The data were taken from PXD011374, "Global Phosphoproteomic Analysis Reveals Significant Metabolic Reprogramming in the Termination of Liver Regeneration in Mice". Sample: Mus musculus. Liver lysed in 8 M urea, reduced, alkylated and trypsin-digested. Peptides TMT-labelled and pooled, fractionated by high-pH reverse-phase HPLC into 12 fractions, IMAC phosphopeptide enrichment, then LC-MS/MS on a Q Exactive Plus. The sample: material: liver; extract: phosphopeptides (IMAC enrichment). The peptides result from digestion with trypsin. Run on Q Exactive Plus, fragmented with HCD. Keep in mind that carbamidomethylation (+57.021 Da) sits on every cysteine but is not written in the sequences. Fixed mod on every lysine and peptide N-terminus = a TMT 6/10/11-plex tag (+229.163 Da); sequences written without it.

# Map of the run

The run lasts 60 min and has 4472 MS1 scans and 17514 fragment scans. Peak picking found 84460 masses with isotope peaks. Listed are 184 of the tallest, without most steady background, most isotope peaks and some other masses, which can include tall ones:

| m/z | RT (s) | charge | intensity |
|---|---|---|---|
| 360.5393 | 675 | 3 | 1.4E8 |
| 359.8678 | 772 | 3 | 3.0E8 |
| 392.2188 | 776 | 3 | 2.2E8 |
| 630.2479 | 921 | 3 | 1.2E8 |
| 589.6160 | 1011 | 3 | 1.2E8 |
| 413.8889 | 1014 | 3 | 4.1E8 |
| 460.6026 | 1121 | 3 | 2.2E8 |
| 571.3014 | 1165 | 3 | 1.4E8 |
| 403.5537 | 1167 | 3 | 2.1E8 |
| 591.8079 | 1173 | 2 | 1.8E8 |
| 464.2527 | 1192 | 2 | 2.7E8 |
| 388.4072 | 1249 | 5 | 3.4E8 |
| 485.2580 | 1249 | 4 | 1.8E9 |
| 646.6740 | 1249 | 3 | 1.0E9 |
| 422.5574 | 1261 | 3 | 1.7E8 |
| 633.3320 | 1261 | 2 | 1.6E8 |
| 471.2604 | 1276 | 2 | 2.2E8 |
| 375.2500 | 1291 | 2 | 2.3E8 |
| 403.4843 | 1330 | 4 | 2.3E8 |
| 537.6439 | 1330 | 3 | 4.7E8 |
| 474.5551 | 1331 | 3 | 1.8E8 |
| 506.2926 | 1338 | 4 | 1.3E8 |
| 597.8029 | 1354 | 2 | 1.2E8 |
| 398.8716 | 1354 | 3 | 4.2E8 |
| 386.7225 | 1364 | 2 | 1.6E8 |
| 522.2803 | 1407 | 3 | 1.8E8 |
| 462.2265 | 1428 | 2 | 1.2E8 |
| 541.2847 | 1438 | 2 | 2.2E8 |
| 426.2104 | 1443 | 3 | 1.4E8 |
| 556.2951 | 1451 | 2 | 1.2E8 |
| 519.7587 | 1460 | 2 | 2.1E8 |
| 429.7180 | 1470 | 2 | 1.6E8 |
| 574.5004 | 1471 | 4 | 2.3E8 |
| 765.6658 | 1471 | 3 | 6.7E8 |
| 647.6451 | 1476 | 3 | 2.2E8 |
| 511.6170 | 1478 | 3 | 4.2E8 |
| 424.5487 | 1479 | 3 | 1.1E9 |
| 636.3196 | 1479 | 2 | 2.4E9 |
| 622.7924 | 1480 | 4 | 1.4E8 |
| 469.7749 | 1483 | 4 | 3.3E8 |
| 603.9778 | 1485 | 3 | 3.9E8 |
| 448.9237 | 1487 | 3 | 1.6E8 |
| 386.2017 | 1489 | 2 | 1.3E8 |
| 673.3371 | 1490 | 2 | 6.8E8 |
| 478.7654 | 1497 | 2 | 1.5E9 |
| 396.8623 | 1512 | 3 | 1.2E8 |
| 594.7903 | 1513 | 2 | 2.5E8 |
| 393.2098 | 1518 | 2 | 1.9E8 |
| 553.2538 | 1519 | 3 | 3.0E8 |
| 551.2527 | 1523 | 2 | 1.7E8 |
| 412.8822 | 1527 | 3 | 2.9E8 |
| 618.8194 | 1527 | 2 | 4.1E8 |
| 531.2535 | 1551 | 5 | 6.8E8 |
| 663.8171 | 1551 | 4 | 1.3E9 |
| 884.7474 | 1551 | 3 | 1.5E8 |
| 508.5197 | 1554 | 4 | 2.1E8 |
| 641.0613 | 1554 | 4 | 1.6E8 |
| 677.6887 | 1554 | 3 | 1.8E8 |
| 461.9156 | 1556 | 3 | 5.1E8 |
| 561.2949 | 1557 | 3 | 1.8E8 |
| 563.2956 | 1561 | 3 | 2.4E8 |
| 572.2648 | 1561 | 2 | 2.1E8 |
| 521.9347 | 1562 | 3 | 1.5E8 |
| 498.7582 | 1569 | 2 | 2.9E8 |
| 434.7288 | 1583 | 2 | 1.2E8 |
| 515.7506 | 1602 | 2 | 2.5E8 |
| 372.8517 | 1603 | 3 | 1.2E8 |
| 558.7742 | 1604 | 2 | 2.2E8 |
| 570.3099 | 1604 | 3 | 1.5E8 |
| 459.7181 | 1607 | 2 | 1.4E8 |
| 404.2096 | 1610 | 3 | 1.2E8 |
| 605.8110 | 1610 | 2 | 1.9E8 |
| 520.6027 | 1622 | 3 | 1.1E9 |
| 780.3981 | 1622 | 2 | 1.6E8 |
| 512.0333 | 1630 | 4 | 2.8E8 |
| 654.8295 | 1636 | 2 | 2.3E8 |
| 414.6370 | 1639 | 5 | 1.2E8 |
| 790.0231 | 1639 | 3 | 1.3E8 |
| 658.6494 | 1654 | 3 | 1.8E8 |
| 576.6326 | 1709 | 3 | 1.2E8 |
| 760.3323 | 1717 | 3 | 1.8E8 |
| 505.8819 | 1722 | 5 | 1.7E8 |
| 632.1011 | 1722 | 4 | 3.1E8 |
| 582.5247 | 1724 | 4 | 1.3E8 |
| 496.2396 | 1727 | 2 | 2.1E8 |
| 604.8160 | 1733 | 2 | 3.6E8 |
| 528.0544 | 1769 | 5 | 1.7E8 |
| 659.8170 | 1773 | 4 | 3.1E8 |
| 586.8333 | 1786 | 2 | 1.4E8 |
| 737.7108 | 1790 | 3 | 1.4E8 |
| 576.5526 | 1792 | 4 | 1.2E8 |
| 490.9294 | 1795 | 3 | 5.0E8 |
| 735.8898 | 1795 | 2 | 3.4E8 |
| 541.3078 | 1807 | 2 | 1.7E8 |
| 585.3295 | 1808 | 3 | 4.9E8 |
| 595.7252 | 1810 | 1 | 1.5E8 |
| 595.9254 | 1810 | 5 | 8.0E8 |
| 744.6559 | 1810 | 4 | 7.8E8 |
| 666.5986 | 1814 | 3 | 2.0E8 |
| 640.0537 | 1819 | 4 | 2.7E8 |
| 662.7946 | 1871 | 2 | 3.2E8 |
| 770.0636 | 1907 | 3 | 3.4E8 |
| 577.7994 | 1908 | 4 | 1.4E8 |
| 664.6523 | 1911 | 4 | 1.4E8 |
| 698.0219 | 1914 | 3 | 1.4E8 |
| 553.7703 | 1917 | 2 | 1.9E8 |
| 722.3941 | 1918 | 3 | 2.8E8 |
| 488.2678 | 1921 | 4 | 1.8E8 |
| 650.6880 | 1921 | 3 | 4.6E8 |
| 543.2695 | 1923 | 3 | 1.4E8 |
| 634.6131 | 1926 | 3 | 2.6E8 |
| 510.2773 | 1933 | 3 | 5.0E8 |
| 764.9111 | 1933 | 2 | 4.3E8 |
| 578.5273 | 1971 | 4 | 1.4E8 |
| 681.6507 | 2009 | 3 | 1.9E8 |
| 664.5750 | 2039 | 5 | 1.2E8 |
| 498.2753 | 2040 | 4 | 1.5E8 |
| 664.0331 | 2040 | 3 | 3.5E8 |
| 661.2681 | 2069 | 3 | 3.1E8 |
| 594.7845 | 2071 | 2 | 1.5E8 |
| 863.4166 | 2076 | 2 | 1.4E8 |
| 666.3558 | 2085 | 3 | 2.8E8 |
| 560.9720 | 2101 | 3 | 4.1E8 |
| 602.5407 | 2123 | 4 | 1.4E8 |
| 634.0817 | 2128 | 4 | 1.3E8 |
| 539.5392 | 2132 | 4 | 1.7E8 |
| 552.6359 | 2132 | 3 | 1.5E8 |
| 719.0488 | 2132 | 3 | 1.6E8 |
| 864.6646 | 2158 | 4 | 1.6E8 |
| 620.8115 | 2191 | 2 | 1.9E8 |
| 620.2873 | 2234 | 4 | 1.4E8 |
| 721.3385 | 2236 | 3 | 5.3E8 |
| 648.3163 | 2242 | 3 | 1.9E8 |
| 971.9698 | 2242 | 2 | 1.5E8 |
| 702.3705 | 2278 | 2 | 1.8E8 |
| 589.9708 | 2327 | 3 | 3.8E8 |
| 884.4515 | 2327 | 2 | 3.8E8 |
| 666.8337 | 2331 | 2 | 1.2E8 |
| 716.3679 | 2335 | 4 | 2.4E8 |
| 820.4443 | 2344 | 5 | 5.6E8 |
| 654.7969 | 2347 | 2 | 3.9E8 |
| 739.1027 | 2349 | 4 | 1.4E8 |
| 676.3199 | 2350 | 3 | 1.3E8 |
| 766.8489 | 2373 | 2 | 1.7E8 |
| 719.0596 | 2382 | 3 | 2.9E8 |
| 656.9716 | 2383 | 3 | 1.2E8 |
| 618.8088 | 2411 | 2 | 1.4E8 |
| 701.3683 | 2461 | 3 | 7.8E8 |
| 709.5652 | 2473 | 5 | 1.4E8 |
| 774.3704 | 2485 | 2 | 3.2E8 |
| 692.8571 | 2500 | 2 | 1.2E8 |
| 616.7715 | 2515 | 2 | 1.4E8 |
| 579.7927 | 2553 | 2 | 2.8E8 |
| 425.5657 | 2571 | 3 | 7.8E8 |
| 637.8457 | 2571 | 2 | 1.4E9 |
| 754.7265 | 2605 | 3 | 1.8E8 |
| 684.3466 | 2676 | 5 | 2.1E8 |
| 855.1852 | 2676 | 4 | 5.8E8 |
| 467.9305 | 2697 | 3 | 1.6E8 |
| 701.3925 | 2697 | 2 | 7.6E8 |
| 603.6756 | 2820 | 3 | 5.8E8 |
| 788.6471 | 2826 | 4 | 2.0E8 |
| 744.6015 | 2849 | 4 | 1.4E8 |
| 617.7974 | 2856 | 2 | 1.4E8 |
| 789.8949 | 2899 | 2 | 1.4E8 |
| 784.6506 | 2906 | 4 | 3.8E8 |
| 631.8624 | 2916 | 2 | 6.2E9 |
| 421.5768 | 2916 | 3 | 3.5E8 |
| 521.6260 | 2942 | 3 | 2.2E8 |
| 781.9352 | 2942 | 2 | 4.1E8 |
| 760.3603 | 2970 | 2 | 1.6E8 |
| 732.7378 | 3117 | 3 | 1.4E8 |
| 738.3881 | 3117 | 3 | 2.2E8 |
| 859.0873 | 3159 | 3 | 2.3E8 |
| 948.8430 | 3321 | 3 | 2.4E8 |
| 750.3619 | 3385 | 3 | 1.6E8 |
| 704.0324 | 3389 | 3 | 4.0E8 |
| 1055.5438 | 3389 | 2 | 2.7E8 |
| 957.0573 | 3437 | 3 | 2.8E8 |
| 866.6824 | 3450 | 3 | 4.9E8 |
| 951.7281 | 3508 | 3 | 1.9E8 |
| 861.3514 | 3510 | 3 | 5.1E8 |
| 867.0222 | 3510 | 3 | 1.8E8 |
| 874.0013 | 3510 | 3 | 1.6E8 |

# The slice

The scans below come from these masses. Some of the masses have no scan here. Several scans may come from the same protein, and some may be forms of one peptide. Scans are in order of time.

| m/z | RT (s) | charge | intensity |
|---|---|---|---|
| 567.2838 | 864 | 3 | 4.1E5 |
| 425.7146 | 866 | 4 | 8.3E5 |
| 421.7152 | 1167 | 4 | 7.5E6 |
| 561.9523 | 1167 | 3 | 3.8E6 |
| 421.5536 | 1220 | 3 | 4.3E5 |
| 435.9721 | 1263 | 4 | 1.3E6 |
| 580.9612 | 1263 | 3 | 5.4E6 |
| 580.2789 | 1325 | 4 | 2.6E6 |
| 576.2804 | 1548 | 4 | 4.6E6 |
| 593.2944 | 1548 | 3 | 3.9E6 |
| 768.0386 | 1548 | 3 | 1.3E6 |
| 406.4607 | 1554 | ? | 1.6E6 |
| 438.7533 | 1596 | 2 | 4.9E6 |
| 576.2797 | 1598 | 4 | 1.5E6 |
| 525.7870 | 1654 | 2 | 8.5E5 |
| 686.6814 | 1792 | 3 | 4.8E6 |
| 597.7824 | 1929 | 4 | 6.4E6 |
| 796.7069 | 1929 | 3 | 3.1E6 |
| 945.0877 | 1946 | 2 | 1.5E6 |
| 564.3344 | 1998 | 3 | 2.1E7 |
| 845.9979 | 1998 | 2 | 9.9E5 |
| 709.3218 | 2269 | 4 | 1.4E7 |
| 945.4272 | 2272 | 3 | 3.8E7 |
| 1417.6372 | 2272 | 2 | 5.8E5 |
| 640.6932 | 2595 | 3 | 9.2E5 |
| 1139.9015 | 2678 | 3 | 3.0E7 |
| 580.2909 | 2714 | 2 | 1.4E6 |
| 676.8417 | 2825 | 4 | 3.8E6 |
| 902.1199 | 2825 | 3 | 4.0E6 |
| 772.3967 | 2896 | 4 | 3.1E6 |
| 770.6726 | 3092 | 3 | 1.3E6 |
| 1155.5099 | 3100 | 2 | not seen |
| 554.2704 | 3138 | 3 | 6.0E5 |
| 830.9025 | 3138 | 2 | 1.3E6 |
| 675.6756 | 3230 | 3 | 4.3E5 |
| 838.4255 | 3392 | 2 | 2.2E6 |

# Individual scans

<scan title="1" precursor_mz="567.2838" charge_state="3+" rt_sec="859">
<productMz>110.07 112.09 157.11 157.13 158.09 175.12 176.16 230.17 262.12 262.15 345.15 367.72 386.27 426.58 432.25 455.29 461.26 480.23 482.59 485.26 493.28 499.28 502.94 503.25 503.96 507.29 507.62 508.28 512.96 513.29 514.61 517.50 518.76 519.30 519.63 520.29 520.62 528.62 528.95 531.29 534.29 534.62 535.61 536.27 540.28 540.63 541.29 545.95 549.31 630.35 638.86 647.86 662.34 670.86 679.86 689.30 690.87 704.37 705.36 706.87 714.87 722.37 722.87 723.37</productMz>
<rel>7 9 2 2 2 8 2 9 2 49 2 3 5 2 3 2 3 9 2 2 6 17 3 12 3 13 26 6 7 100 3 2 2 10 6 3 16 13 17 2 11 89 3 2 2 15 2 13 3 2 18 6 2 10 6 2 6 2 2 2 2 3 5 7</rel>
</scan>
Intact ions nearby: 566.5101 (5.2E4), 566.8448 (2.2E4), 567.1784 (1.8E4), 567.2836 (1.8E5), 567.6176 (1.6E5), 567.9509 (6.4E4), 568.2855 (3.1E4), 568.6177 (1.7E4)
First choice: RHT[+79.9663]M[+15.9949]DKDSR (very strong)
From: Serine/threonine-protein kinase WNK1 (Wnk1, P83741)
Peak annotations:
- imm(H), 110.07
- imm(R-17), 112.09
- y1-18, 157.11
- y1-17, 158.09
- y1, 175.12
- intact tag, 230.17
- y2, 262.15
- y4(2+), 367.72
- b1, 386.27
- p-98(3+), 534.62
- y7-98(2+), 540.28
- p-64(3+), 545.95
- b6(2+), 662.34
- b7-98(2+), 670.86

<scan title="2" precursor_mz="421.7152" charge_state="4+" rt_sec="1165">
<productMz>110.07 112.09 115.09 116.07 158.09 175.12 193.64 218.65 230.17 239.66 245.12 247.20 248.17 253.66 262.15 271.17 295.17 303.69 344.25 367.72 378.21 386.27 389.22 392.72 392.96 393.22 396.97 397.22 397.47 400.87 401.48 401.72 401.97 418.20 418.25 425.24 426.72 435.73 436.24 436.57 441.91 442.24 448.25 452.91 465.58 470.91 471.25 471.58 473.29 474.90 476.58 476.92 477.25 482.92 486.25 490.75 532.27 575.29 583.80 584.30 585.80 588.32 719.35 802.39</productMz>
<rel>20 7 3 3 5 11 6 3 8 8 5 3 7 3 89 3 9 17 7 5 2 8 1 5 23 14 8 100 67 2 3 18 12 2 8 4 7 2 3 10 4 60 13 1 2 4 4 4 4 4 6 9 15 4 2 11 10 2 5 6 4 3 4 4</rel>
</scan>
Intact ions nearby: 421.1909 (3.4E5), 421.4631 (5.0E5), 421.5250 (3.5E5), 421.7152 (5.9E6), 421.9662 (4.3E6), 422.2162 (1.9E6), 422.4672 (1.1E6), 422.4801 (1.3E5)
Against scan 1, the neutral mass is about 16.00 Da lighter. The peaks in common include scan 1's b1, y1, y2 and y4(2+).
First choice: RHT[+79.9663]MDKDSR (very strong)
From: Serine/threonine-protein kinase WNK1 (Wnk1, P83741)
Peak annotations:
- imm(H), 110.07
- imm(R-17), 112.09
- y1-17, 158.09
- y1, 175.12
- b1(2+), 193.64
- intact tag, 230.17
- y2-17, 245.12
- b2-17(2+), 253.66
- y2, 262.15
- b3-98(2+), 303.69
- y4(2+), 367.72
- b1, 386.27
- p-98(4+), 397.22
- p-98(4+) 13C, 397.47
- y5(2+), 425.24
- b5-98(2+), 426.72
- internal-DK, 473.29
- b7(3+), 474.90
- y6(2+), 490.75
- y7-98(2+), 532.27
- internal-DKD, 588.32
- internal-MDKD, 719.35

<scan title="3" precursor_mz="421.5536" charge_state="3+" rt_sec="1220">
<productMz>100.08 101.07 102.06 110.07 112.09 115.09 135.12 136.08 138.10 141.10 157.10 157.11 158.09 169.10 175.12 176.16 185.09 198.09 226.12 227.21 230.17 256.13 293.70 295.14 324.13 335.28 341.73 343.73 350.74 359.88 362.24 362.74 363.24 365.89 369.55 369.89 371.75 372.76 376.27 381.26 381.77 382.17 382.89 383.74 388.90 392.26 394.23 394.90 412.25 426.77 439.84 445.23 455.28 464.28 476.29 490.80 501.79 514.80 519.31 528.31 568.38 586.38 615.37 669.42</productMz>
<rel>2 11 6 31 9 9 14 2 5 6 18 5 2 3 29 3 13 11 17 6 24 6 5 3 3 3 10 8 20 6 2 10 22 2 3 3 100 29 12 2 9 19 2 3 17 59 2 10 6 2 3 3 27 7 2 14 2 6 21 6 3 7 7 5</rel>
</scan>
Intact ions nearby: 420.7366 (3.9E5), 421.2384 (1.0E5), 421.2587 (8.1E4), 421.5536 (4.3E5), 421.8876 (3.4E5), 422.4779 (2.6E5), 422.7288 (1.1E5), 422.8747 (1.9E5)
First choice: unknown

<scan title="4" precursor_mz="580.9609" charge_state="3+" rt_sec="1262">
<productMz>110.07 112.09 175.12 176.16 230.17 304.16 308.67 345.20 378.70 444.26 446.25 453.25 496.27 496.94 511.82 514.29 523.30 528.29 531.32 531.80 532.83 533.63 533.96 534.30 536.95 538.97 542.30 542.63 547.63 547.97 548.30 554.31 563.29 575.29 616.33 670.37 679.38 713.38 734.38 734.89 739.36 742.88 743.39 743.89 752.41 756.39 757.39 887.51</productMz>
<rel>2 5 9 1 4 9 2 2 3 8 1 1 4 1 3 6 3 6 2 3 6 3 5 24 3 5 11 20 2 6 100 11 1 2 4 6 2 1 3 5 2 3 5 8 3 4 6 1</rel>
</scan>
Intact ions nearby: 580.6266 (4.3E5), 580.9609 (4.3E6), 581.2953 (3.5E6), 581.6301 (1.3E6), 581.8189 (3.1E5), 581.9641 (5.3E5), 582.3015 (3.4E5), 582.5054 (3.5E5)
First choice: DRDAS[+79.9663]PKEER (very strong)
From: Probable ATP-dependent RNA helicase DDX23 (Ddx23, D3Z0M9)
Peak annotations:
- imm(R-17), 112.09
- y1, 175.12
- intact tag, 230.17
- y2, 304.16
- b3(2+), 308.67
- b1, 345.20
- b5-98(2+), 378.70
- y5(2+), 444.26
- y7-98(2+), 514.29
- p-98(3+), 548.30
- p-17(3+), 575.29
- b3, 616.33
- b8-98(2+), 670.37
- b9-98(2+), 734.89
- b5-98, 756.39
- y5, 887.51

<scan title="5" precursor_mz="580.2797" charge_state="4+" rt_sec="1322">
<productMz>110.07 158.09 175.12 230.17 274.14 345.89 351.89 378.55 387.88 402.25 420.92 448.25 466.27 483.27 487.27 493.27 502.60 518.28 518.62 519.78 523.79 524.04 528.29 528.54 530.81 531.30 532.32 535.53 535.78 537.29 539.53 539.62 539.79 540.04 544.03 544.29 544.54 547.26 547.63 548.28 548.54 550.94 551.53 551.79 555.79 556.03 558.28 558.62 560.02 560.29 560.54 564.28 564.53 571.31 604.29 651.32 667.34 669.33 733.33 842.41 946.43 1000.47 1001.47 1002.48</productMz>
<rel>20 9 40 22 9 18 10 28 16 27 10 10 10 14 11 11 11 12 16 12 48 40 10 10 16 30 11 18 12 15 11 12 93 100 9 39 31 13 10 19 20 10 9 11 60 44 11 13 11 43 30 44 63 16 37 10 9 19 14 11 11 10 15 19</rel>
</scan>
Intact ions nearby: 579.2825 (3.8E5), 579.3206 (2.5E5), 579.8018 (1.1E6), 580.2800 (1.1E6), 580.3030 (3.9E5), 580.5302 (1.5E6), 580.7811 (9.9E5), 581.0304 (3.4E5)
First choice: RGS[+79.9663]KGHM[+15.9949]NYEGPGM[+15.9949]AR (moderate) / RGSKGHM[+15.9949]NY[+79.9663]EGPGM[+15.9949]AR (very weak)
The doubt is over which residue is modified.
From: Serine/threonine-protein kinase WNK1 (Wnk1, P83741)
Peak annotations, assuming the first:
- imm(H), 110.07
- y1-17, 158.09
- y1, 175.12
- intact tag, 230.17
- y5(2+), 274.14
- b6(3+), 387.88
- y5-64, 483.27
- y5, 547.26
- p-98(4+), 555.79
- p-98(4+) 13C, 556.03
- p-64(4+), 564.28
- p-64(4+) 13C, 564.53
- y6, 604.29
- y7-64, 669.33
- y7, 733.33
- y9-64, 946.43

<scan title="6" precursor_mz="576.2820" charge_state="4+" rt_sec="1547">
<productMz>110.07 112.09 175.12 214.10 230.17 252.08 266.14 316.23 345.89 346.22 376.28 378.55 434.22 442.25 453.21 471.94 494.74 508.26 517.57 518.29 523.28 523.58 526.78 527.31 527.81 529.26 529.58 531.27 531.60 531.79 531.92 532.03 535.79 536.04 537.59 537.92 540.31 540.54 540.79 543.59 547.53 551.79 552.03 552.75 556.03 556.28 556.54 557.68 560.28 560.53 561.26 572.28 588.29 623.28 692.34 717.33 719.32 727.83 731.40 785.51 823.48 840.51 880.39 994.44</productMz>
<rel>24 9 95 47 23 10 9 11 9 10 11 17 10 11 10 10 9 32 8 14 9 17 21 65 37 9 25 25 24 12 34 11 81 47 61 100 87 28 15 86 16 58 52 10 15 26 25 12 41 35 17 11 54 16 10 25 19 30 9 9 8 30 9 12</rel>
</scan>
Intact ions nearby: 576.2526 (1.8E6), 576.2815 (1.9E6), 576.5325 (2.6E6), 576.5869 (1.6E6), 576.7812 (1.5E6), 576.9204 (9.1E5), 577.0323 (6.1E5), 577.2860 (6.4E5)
First choice: RGS[+79.9663]KGHM[+15.9949]NYEGPGMAR (strong)
From: Serine/threonine-protein kinase WNK1 (Wnk1, P83741)
Peak annotations:
- imm(H), 110.07
- imm(R-17), 112.09
- y1, 175.12
- intact tag, 230.17
- y5(2+), 266.14
- y4, 434.22
- b9(3+), 529.26
- y5, 531.27
- p-98(4+), 551.79
- p-98(4+) 13C, 552.03
- p-64(4+), 560.28
- p-64(4+) 13C, 560.53
- b10(3+), 572.28
- y6, 588.29
- y7, 717.33
- y8, 880.39
- y9, 994.44

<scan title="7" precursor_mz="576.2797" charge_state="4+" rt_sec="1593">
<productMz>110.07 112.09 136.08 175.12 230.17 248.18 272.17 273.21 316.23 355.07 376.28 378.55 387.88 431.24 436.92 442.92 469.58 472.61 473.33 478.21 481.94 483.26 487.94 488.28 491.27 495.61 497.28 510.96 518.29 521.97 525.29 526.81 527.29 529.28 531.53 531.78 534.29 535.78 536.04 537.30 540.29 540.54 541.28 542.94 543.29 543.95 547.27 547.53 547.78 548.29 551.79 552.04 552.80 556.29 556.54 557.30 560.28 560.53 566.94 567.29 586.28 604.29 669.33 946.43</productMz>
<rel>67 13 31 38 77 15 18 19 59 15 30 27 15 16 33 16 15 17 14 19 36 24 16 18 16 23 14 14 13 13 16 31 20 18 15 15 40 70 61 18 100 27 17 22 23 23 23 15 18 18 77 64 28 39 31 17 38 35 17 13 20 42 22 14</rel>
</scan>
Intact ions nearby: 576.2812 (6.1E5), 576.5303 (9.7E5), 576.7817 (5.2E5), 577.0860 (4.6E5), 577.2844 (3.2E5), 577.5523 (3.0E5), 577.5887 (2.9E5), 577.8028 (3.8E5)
First choice: RGSKGHMNY[+79.9663]EGPGM[+15.9949]AR (weak) / RGS[+79.9663]KGHMNYEGPGM[+15.9949]AR (very weak)
The doubt is over which residue is modified.
From: Serine/threonine-protein kinase WNK1 (Wnk1, P83741)
Peak annotations, assuming the first:
- imm(H), 110.07
- imm(R-17), 112.09
- imm(Y), 136.08
- y1, 175.12
- intact tag, 230.17
- b8(3+), 442.92
- y5-64, 483.26
- y6-64, 540.29
- y5, 547.27
- p-98(4+), 551.79
- p-98(4+) 13C, 552.04
- p-64(4+), 560.28
- p-64(4+) 13C, 560.53
- b10(3+), 566.94
- y6, 604.29
- y7-64, 669.33

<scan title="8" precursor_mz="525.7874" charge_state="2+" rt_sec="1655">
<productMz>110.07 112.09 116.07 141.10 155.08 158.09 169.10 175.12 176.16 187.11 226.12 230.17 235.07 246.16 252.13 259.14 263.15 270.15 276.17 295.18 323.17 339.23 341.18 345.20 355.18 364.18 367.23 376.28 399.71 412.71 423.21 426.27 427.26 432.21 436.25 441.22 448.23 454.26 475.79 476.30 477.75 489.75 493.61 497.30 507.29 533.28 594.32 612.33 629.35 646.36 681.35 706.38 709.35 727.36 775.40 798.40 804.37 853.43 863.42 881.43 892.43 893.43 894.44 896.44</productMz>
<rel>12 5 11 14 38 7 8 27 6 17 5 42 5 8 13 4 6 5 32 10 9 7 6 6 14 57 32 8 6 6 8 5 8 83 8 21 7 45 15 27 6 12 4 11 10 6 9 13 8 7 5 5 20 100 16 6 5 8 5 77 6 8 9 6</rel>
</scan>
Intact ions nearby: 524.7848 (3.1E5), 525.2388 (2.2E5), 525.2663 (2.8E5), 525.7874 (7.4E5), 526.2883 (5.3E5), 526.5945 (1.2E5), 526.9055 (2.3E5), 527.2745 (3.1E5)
First choice: DTSLETR (moderate)
From: Bifunctional purine biosynthesis protein ATIC (Atic, Q9CWJ9), if the peptide is right
Peak annotations:
- imm(R-17), 112.09
- y1-17, 158.09
- y1, 175.12
- intact tag, 230.17
- y2-17, 259.14
- y2, 276.17
- b1, 345.20
- b3, 533.28
- b4, 646.36
- b5, 775.40

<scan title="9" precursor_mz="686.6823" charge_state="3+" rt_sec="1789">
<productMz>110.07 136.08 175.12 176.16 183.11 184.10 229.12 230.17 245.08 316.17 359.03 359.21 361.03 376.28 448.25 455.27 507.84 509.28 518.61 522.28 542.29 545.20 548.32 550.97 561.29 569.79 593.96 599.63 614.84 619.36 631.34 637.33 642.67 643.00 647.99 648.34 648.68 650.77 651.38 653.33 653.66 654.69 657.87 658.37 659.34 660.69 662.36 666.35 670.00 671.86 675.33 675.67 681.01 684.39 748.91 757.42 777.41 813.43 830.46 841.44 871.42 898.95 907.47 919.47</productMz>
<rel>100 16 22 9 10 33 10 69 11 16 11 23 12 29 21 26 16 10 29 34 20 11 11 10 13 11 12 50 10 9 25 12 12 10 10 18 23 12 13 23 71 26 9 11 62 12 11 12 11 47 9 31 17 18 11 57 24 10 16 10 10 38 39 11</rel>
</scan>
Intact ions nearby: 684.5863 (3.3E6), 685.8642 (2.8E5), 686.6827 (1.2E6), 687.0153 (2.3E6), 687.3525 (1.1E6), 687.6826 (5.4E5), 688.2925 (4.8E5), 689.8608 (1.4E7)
First choice: none found

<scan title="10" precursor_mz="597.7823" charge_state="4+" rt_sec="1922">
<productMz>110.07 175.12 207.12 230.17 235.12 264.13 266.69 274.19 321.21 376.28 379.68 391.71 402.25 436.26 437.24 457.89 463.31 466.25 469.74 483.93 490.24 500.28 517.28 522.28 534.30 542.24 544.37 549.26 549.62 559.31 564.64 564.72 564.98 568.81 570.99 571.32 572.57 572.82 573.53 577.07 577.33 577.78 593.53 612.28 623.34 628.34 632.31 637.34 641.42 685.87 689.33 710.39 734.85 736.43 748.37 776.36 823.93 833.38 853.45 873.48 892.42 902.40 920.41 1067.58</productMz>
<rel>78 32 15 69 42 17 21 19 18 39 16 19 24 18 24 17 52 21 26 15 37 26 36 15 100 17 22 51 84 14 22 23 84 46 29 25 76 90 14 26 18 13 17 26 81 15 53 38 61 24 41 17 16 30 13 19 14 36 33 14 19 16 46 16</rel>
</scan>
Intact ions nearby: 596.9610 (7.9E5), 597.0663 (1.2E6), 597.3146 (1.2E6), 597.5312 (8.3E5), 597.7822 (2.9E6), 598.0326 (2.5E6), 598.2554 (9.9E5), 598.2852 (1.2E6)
First choice: GTEDGSGSPHS[+79.9663]PPHLCSK (very strong)
From: Serine/threonine-protein kinase WNK1 (Wnk1, P83741)
Peak annotations:
- imm(H), 110.07
- internal-PH-28, 207.12
- intact tag, 230.17
- internal-PH, 235.12
- y1, 376.28
- y5(2+), 437.24
- y9(3+), 457.89
- y2, 463.31
- y10(3+), 490.24
- b3, 517.28
- y7(2+), 534.30
- y8-98(2+), 568.81
- b11-98(2+), 612.28
- y3, 623.34
- b4, 632.31
- y9-98(2+), 637.34
- y10-98(2+), 685.87
- b5, 689.33
- y10(2+), 734.85
- y4, 736.43
- a6, 748.37
- b6, 776.36
- b7, 833.38
- y5, 873.48
- a8, 892.42
- b8-18, 902.40
- b8, 920.41
- y7, 1067.58

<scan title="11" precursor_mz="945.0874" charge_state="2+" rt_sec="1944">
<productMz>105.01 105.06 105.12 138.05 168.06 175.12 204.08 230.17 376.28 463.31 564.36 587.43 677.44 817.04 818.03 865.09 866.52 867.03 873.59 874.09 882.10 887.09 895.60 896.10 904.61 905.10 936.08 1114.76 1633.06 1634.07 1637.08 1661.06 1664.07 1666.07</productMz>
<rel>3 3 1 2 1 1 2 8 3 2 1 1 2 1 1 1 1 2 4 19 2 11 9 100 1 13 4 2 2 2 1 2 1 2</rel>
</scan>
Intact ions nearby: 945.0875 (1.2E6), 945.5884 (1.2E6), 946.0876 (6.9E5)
First choice: KKTS[+79.9663]LTSK (moderate) / KKT[+79.9663]SLTSK (very weak)
The doubt is over which residue is modified.
From: Ubiquitin-associated protein 2-like (Ubap2l, Q80X50)
Peak annotations, assuming the first:
- intact tag, 230.17
- y1, 376.28
- y2, 463.31
- y3, 564.36
- b1, 587.43
- y4, 677.44
- p-98(2+), 896.10
- p-18(2+), 936.08
- b4-98, 1114.76

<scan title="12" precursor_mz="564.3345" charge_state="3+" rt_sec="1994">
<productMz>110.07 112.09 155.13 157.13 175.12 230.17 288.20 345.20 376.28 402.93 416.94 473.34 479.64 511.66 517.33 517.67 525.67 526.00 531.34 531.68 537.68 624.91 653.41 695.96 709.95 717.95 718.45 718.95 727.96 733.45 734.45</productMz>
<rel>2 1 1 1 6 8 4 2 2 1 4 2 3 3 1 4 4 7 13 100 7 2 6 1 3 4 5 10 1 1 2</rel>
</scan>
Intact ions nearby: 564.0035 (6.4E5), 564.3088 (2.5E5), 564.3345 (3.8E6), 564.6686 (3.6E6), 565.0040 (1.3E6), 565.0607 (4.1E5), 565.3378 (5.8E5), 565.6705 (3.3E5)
First choice: DKYKT[+79.9663]LR (strong)
From: Radixin (Rdx, P26043) (or a close relative)
Peak annotations:
- imm(R-17), 112.09
- y1, 175.12
- intact tag, 230.17
- y2, 288.20
- b1, 345.20
- p-98(3+), 531.68
- y6-98(2+), 624.91
- b5-98(2+), 653.41
- b6-98(2+), 709.95

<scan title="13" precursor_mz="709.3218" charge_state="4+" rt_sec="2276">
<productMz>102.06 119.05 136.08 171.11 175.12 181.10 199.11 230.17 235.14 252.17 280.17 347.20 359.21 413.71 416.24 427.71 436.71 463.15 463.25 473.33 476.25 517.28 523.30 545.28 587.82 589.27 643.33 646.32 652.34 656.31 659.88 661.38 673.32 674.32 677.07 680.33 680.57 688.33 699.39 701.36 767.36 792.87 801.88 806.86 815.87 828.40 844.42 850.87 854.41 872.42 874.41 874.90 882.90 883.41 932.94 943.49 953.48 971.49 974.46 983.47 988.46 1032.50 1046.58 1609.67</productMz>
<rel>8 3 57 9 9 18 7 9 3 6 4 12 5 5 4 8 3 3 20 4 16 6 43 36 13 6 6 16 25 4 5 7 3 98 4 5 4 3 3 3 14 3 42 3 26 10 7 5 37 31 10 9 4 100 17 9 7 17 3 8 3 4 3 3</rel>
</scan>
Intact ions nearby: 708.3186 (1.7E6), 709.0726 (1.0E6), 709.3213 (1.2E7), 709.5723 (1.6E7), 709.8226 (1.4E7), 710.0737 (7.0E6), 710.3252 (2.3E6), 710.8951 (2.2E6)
First choice: EGEEPTVYS[+79.9663]DDEEPKDETAR (very strong)
From: Membrane-associated progesterone receptor component 1 (Pgrmc1, O55022)
Peak annotations:
- imm(E), 102.06
- imm(Y), 136.08
- internal-PT-28, 171.11
- y1, 175.12
- internal-PT-18, 181.10
- internal-PT, 199.11
- intact tag, 230.17
- y3, 347.20
- b1, 359.21
- b2, 416.24
- y4, 476.25
- a3, 517.28
- y7(2+), 523.30
- b3, 545.28
- y8(2+), 587.82
- y9-18(2+), 643.33
- a4, 646.32
- y9(2+), 652.34
- b4-18, 656.31
- b4, 674.32
- internal-EPKD, 699.39
- y11(2+), 767.36
- y12-98(2+), 801.88
- a6, 844.42
- y12(2+), 850.87
- b6-18, 854.41
- b6, 872.42
- y13-98(2+), 883.41
- y14-98(2+), 932.94
- a7, 943.49
- b7-18, 953.48
- b7, 971.49
- y15-98(2+), 983.47

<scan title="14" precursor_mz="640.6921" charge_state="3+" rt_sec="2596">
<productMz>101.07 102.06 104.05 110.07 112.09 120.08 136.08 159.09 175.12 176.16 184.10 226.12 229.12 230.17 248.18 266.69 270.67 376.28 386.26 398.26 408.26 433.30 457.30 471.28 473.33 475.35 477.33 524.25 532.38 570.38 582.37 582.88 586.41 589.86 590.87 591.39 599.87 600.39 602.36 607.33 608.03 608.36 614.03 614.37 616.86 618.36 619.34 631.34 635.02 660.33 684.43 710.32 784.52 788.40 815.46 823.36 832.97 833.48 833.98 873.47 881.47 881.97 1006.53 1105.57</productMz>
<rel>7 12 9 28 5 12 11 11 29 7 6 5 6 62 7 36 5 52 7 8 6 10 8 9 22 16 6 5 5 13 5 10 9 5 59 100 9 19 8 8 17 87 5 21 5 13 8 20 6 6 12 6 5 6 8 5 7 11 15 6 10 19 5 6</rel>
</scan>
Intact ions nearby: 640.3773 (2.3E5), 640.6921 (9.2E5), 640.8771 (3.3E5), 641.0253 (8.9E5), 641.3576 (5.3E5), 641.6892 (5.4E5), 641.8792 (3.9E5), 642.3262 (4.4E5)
First choice: GVAINMVTEEDKR (strong)
From: Eukaryotic initiation factor 4A-I (Eif4a1, P60843)
Peak annotations:
- imm(E), 102.06
- imm(M), 104.05
- imm(R-17), 112.09
- y1, 175.12
- intact tag, 230.17
- y2(2+), 266.69
- b2, 386.26
- b3, 457.30
- y2, 532.38
- b4, 570.38
- p-17(3+), 635.02
- b5, 684.43
- b6, 815.46
- b12(2+), 873.47
- y6, 1006.53

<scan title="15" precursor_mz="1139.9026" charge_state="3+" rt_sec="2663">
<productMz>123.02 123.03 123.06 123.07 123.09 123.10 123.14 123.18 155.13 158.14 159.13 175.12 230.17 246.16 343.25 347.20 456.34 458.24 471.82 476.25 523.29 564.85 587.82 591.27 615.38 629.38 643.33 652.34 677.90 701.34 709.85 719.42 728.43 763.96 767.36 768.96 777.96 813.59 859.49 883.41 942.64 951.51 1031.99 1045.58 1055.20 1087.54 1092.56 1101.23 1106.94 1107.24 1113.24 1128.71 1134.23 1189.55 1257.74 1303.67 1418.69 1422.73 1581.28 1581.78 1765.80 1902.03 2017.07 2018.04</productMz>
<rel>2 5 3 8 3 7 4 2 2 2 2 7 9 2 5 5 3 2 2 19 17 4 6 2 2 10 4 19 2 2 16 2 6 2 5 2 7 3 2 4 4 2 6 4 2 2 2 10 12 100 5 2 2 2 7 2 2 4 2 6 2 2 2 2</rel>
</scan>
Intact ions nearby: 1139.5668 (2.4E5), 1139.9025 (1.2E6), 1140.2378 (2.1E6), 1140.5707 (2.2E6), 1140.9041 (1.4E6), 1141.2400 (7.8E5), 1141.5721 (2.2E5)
Against scan 13, the neutral mass is about 583.43 Da heavier. Shared peaks include scan 13's y1, y3, y4, y7(2+), y8(2+), y9(2+) and y11(2+). Moved by the same mass: scan 13's b1 to 942.64 (b4 here), b3 to 1128.71 (b6 here), b4 to 1257.74 (b7 here).
First choice: LLKEGEEPTVYS[+79.9663]DDEEPKDETAR (very strong)
From: Membrane-associated progesterone receptor component 1 (Pgrmc1, O55022)
Peak annotations:
- y1, 175.12
- intact tag, 230.17
- y2, 246.16
- b1, 343.25
- y3, 347.20
- b2, 456.34
- y4-18, 458.24
- b4(2+), 471.82
- y4, 476.25
- y7(2+), 523.29
- b6(2+), 564.85
- y8(2+), 587.82
- y5, 591.27
- b7(2+), 629.38
- y9-18(2+), 643.33
- y9(2+), 652.34
- b8(2+), 677.90
- y10-17(2+), 701.34
- y10(2+), 709.85
- b9-18(2+), 719.42
- b9(2+), 728.43
- y11(2+), 767.36
- b10-18(2+), 768.96
- b10(2+), 777.96
- b3, 813.59
- b11(2+), 859.49
- y13-98(2+), 883.41
- b4, 942.64
- b13-98(2+), 951.51
- y16-98(2+), 1031.99
- y7, 1045.58
- p-98(3+), 1107.24
- b6, 1128.71
- p-17(3+), 1134.23
- y19-98(2+), 1189.55
- b7, 1257.74
- y9, 1303.67
- y10, 1418.69
- b19-98(2+), 1422.73
- y13-98, 1765.80
- b13-98, 1902.03

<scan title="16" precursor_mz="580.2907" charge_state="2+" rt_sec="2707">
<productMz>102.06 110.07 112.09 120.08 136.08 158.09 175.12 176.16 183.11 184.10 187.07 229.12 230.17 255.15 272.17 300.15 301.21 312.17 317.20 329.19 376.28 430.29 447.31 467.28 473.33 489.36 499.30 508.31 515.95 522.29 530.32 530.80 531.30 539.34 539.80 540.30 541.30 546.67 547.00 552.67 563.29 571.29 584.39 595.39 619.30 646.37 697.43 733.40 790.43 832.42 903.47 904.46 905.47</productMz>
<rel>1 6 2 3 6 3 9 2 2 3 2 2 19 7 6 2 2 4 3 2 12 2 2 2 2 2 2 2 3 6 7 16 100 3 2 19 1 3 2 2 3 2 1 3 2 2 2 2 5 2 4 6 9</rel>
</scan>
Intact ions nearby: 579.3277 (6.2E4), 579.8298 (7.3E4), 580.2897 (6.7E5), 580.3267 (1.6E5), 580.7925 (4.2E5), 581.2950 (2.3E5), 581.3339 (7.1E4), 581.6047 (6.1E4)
First choice: SLS[+79.9663]FSGPR (very strong)
From: NHS-like protein 1 (Nhsl1, Q8CAF4)
Peak annotations:
- imm(R-17), 112.09
- imm(F), 120.08
- y1-17, 158.09
- y1, 175.12
- intact tag, 230.17
- y2-17, 255.15
- y2, 272.17
- y3-17, 312.17
- b1, 317.20
- y3, 329.19
- b2, 430.29
- b3-98, 499.30
- p-98(2+), 531.30
- y5, 563.29
- p-18(2+), 571.29
- b4-98, 646.37
- b5-98, 733.40
- b6-98, 790.43

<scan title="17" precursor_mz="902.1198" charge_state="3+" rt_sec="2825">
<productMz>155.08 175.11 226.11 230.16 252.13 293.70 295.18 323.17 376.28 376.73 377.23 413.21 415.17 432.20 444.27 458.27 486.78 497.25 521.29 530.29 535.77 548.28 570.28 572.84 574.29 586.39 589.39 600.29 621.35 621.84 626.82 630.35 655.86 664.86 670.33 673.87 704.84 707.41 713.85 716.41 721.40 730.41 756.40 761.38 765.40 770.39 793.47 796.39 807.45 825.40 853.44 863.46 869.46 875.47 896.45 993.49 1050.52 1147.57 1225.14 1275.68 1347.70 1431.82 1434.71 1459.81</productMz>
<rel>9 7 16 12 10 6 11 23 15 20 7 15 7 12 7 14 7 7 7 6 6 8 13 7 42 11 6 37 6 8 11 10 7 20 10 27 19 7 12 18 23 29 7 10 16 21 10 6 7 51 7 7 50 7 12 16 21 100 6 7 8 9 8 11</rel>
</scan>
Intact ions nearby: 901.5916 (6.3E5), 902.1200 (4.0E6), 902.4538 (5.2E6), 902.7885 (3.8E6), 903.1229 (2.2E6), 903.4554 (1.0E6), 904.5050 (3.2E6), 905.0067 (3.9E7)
First choice: LSRPS[+79.9663]YGSISSLPGPAPQPAPCR (very strong)
From: Natural resistance-associated macrophage protein 1 (Slc11a1, P41251)
Peak annotations:
- b3(2+), 293.70
- internal-PQP, 323.17
- b5-98(2+), 376.73
- y7(2+), 413.21
- y3-17, 415.17
- y3, 432.20
- b6-98(2+), 458.27
- b7-98(2+), 486.78
- y9(2+), 497.25
- b8-98(2+), 530.29
- b7(2+), 535.77
- internal-PGPAPQ, 548.28
- b8-18(2+), 570.28
- y11(2+), 574.29
- b3, 586.39
- y5, 600.29
- b9-18(2+), 626.82
- b10-98(2+), 630.35
- b10-18(2+), 670.33
- b11-98(2+), 673.87
- b11-18(2+), 713.85
- b12-98(2+), 730.41
- y15-18(2+), 765.40
- b12-18(2+), 770.39
- b14-98(2+), 807.45
- y7, 825.40
- p-98(3+), 869.46
- y8, 896.45
- y9, 993.49
- y10, 1050.52
- y11, 1147.57
- y14, 1434.71
- b12-98, 1459.81

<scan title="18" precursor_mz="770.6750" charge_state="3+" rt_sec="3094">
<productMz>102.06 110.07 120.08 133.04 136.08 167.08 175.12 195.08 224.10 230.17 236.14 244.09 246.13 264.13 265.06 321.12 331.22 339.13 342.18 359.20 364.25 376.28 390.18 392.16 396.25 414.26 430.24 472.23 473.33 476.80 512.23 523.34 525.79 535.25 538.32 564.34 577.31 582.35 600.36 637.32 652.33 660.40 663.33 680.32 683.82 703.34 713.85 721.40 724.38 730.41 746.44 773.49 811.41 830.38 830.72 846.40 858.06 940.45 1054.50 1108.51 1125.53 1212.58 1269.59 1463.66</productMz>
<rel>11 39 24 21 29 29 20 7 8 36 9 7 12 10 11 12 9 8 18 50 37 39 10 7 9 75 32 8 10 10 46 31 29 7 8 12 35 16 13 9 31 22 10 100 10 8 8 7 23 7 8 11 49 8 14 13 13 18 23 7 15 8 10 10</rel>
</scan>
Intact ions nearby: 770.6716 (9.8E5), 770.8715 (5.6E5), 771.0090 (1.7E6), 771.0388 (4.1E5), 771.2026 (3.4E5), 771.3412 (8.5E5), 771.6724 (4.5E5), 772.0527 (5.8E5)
First choice: TT[+79.9663]PAPS[+79.9663]PGSANESFFAPSR (very strong)
From: Mid1-interacting protein 1 (Mid1ip1, Q9CQ20)
Peak annotations:
- imm(E), 102.06
- imm(F), 120.08
- y1, 175.12
- intact tag, 230.17
- internal-NE, 244.09
- internal-PS[+79.9663], 265.06
- b1, 331.22
- y3-17, 342.18
- y3, 359.20
- b2-98, 414.26
- y4, 430.24
- b2, 512.23
- y5, 577.31
- a4, 652.33
- b4, 680.32
- y13(2+), 683.82
- y6, 724.38
- y7, 811.41
- b6-98, 846.40
- y8, 940.45
- y9, 1054.50
- y10-17, 1108.51
- y10, 1125.53
- y12, 1269.59

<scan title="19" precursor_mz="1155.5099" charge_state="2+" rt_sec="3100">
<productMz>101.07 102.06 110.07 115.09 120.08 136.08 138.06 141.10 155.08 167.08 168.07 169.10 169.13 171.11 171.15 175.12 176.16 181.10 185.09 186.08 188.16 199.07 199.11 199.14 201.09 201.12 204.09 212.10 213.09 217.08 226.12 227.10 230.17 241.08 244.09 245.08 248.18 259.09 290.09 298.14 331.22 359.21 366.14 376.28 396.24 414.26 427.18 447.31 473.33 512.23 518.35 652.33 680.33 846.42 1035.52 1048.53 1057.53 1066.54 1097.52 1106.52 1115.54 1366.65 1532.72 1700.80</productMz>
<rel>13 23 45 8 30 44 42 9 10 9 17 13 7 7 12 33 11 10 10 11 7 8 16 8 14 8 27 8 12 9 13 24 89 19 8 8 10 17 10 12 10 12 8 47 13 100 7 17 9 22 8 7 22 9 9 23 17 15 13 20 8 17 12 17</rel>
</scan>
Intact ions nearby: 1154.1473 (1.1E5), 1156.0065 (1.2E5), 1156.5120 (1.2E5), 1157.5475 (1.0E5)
Same neutral mass as scan 18, at another charge and at about the same time. Recurring here: that scan's b1, b2, b4, y1 and y3.
First choice: TT[+79.9663]PAPS[+79.9663]PGSANESFFAPSR (strong)
From: Mid1-interacting protein 1 (Mid1ip1, Q9CQ20)
Peak annotations:
- imm(E), 102.06
- imm(F), 120.08
- y1, 175.12
- intact tag, 230.17
- b1, 331.22
- y3, 359.21
- b2-98, 414.26
- b2, 512.23
- a4, 652.33
- b4, 680.33
- p-98(2+), 1106.52
- y13, 1366.65
- y15-98, 1532.72
- y17-98, 1700.80

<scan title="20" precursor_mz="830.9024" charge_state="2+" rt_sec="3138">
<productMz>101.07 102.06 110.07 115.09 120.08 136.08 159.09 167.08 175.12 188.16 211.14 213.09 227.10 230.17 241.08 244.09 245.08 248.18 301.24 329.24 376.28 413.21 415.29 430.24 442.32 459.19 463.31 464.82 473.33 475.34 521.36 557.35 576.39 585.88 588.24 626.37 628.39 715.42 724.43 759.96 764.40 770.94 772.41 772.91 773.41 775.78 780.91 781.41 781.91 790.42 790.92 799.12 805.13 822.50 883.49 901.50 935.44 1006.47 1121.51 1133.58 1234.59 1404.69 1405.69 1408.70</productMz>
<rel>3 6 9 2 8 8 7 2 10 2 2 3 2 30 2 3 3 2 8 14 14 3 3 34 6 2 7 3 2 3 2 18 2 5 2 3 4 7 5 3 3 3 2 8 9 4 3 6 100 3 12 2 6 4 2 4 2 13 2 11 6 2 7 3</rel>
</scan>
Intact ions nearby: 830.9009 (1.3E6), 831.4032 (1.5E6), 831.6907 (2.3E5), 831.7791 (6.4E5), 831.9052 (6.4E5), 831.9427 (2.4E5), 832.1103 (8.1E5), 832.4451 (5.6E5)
First choice: VLDASWYS[+79.9663]PGTR (very strong)
From: Thiosulfate sulfurtransferase (Tst, P52196)
Peak annotations:
- imm(Y), 136.08
- imm(W), 159.09
- y1, 175.12
- intact tag, 230.17
- a1, 301.24
- b1, 329.24
- y4-17, 413.21
- y4, 430.24
- b2, 442.32
- b3, 557.35
- b4, 628.39
- b5, 715.42
- p-98(2+), 781.91
- b6-18, 883.49
- b6, 901.50
- y8-98, 935.44
- y9-98, 1006.47
- y10-98, 1121.51
- b8-98, 1133.58
- y11-98, 1234.59

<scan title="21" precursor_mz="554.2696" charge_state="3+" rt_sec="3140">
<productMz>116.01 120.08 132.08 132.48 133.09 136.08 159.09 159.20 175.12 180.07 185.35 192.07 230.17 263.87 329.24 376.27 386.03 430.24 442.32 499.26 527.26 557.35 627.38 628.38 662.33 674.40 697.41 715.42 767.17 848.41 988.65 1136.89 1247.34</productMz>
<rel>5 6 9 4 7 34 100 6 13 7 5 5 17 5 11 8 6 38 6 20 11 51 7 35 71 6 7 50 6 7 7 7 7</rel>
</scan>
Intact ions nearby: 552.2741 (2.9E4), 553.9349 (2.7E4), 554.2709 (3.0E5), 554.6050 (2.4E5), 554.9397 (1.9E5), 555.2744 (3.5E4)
The same neutral mass as scan 20, in a different charge state and at about the same time. Shared peaks include scan 20's b1, b2, b3, b4, b5, y1 and y4.
First choice: VLDASWYS[+79.9663]PGTR (very strong)
From: Thiosulfate sulfurtransferase (Tst, P52196)
Peak annotations:
- imm(Y), 136.08
- imm(W), 159.09
- y1, 175.12
- intact tag, 230.17
- b1, 329.24
- y4, 430.24
- b2, 442.32
- y5-98, 499.26
- b3, 557.35
- b4, 628.38
- y6-98, 662.33
- b5-18, 697.41
- b5, 715.42
- y7-98, 848.41

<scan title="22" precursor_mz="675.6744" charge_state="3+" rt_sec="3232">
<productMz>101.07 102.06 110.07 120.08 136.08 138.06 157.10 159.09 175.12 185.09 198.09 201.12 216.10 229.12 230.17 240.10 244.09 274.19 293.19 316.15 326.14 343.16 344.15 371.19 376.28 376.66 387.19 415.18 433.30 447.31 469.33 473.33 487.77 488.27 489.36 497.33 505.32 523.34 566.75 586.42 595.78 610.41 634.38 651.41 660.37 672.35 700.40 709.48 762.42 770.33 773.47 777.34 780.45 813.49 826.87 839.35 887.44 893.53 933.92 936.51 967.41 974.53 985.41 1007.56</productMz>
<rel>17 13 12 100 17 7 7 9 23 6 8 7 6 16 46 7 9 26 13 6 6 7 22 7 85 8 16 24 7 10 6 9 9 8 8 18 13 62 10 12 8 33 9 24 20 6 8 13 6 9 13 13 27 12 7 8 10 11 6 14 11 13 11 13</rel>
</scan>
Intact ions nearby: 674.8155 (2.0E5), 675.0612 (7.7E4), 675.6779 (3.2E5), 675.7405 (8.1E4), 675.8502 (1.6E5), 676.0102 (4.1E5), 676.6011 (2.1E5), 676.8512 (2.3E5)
First choice: GGS[+79.9663]TTGSQFLEQFK (weak) / GGST[+79.9663]TGSQFLEQFK (very weak) / GGSTT[+79.9663]GSQFLEQFK (very weak)
The doubt is over which residue is modified.
From: Ubiquitin-associated protein 2-like (Ubap2l, Q80X50)
Peak annotations, assuming the first:
- imm(Q), 101.07
- imm(E), 102.06
- imm(F), 120.08
- intact tag, 230.17
- internal-LEQ, 371.19
- y1, 376.28
- y2, 523.34
- y3-17, 634.38
- y3, 651.41
- b6-98, 672.35
- b6, 770.33
- y4, 780.45
- b7-18, 839.35
- b8-98, 887.44
- y5, 893.53
- b8-18, 967.41
- b8, 985.41

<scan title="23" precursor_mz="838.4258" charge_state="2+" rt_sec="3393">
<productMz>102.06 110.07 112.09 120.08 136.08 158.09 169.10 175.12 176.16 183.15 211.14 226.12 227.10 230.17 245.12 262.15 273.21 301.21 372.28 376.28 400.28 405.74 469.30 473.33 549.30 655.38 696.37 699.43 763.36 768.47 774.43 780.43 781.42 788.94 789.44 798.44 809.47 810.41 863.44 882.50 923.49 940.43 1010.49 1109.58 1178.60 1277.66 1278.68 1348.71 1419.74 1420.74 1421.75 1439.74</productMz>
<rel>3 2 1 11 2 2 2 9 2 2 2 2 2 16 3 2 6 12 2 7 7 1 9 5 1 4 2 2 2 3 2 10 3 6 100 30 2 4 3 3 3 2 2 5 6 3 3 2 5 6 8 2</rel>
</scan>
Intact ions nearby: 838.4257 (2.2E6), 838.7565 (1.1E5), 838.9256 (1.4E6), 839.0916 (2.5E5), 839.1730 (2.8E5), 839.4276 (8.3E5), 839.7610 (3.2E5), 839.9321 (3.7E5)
First choice: AVS[+79.9663]WINFSSLSR (very strong)
From: NHS-like protein 1 (Nhsl1, Q8CAF4)
Peak annotations:
- imm(R-17), 112.09
- imm(F), 120.08
- y1-17, 158.09
- y1, 175.12
- intact tag, 230.17
- y2-17, 245.12
- y2, 262.15
- a1, 273.21
- b1, 301.21
- a2, 372.28
- b2, 400.28
- b3-98, 469.30
- y5, 549.30
- b4-98, 655.38
- y6, 696.37
- p-98(2+), 789.44
- y7, 810.41
- b6-98, 882.50
- y8, 923.49
- y9, 1109.58
- y10-98, 1178.60
- y11-98, 1277.66

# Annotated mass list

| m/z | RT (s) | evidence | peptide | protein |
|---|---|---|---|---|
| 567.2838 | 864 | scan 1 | RHT[+79.9663]M[+15.9949]DKDSR | Wnk1 |
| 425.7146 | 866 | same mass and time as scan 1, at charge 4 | RHT[+79.9663]M[+15.9949]DKDSR | Wnk1 |
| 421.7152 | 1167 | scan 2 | RHT[+79.9663]MDKDSR | Wnk1 |
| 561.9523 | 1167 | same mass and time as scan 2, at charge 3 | RHT[+79.9663]MDKDSR | Wnk1 |
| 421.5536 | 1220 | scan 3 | unknown | - |
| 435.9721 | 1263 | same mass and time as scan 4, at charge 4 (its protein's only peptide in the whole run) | DRDAS[+79.9663]PKEER | Ddx23 (rests on one peptide) |
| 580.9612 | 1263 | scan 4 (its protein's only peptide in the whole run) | DRDAS[+79.9663]PKEER | Ddx23 (rests on one peptide) |
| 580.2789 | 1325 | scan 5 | RGS[+79.9663]KGHM[+15.9949]NYEGPGM[+15.9949]AR (site uncertain) | Wnk1 |
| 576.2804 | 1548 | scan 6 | RGS[+79.9663]KGHM[+15.9949]NYEGPGMAR | Wnk1 |
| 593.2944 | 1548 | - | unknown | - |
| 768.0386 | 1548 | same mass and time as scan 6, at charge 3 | RGS[+79.9663]KGHM[+15.9949]NYEGPGMAR | Wnk1 |
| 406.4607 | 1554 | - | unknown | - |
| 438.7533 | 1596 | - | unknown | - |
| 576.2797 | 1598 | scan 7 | RGSKGHMNY[+79.9663]EGPGM[+15.9949]AR (site uncertain) | Wnk1 |
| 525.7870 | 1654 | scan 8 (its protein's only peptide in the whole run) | DTSLETR (uncertain) | Atic, if the peptide is right (rests on one peptide) |
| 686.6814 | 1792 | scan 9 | unknown | - |
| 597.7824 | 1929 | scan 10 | GTEDGSGSPHS[+79.9663]PPHLCSK | Wnk1 |
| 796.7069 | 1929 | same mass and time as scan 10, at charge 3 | GTEDGSGSPHS[+79.9663]PPHLCSK | Wnk1 |
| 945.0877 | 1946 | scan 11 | KKTS[+79.9663]LTSK (site uncertain) | Ubap2l |
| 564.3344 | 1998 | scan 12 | DKYKT[+79.9663]LR | Rdx (or a close relative) |
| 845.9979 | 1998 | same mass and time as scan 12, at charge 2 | DKYKT[+79.9663]LR | Rdx (or a close relative) |
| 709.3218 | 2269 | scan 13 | EGEEPTVYS[+79.9663]DDEEPKDETAR | Pgrmc1 |
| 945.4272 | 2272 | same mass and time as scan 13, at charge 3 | EGEEPTVYS[+79.9663]DDEEPKDETAR | Pgrmc1 |
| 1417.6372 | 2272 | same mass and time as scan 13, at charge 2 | EGEEPTVYS[+79.9663]DDEEPKDETAR | Pgrmc1 |
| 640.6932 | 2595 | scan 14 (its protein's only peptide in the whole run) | GVAINMVTEEDKR | Eif4a1 (rests on one peptide) |
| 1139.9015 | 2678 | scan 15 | LLKEGEEPTVYS[+79.9663]DDEEPKDETAR | Pgrmc1 |
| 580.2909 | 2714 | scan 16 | SLS[+79.9663]FSGPR | Nhsl1 |
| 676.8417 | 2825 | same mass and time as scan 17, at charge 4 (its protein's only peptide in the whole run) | LSRPS[+79.9663]YGSISSLPGPAPQPAPCR | Slc11a1 (rests on one peptide) |
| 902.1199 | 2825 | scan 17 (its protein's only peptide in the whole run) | LSRPS[+79.9663]YGSISSLPGPAPQPAPCR | Slc11a1 (rests on one peptide) |
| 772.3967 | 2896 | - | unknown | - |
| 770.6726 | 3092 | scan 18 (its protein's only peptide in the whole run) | TT[+79.9663]PAPS[+79.9663]PGSANESFFAPSR | Mid1ip1 (rests on one peptide) |
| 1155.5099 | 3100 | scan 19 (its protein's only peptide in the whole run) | TT[+79.9663]PAPS[+79.9663]PGSANESFFAPSR | Mid1ip1 (rests on one peptide) |
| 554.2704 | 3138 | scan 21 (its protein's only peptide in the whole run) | VLDASWYS[+79.9663]PGTR | Tst (rests on one peptide) |
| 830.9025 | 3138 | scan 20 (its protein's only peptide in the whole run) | VLDASWYS[+79.9663]PGTR | Tst (rests on one peptide) |
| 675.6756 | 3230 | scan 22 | GGS[+79.9663]TTGSQFLEQFK (site uncertain) | Ubap2l |
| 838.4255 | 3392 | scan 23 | AVS[+79.9663]WINFSSLSR | Nhsl1 |

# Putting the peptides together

- Scans 1, 2, 5, 6, 7 and 10: 3 peptides of Serine/threonine-protein kinase WNK1 (Wnk1, P83741). These scans cover residues 56-64, 2017-2034 and 2263-2278 of its 2377 residues.
- Scans 11 and 22: 2 peptides of Ubiquitin-associated protein 2-like (Ubap2l, Q80X50). These scans cover residues 374-387 and 510-517 of its 1107 residues.
- Scans 13 and 15: 2 peptides of Membrane-associated progesterone receptor component 1 (Pgrmc1, O55022). These scans cover residues 170-192 of its 195 residues.
- Scans 16 and 23: 2 peptides of NHS-like protein 1 (Nhsl1, Q8CAF4). These scans cover residues 22-33 and 1480-1487 of its 1587 residues.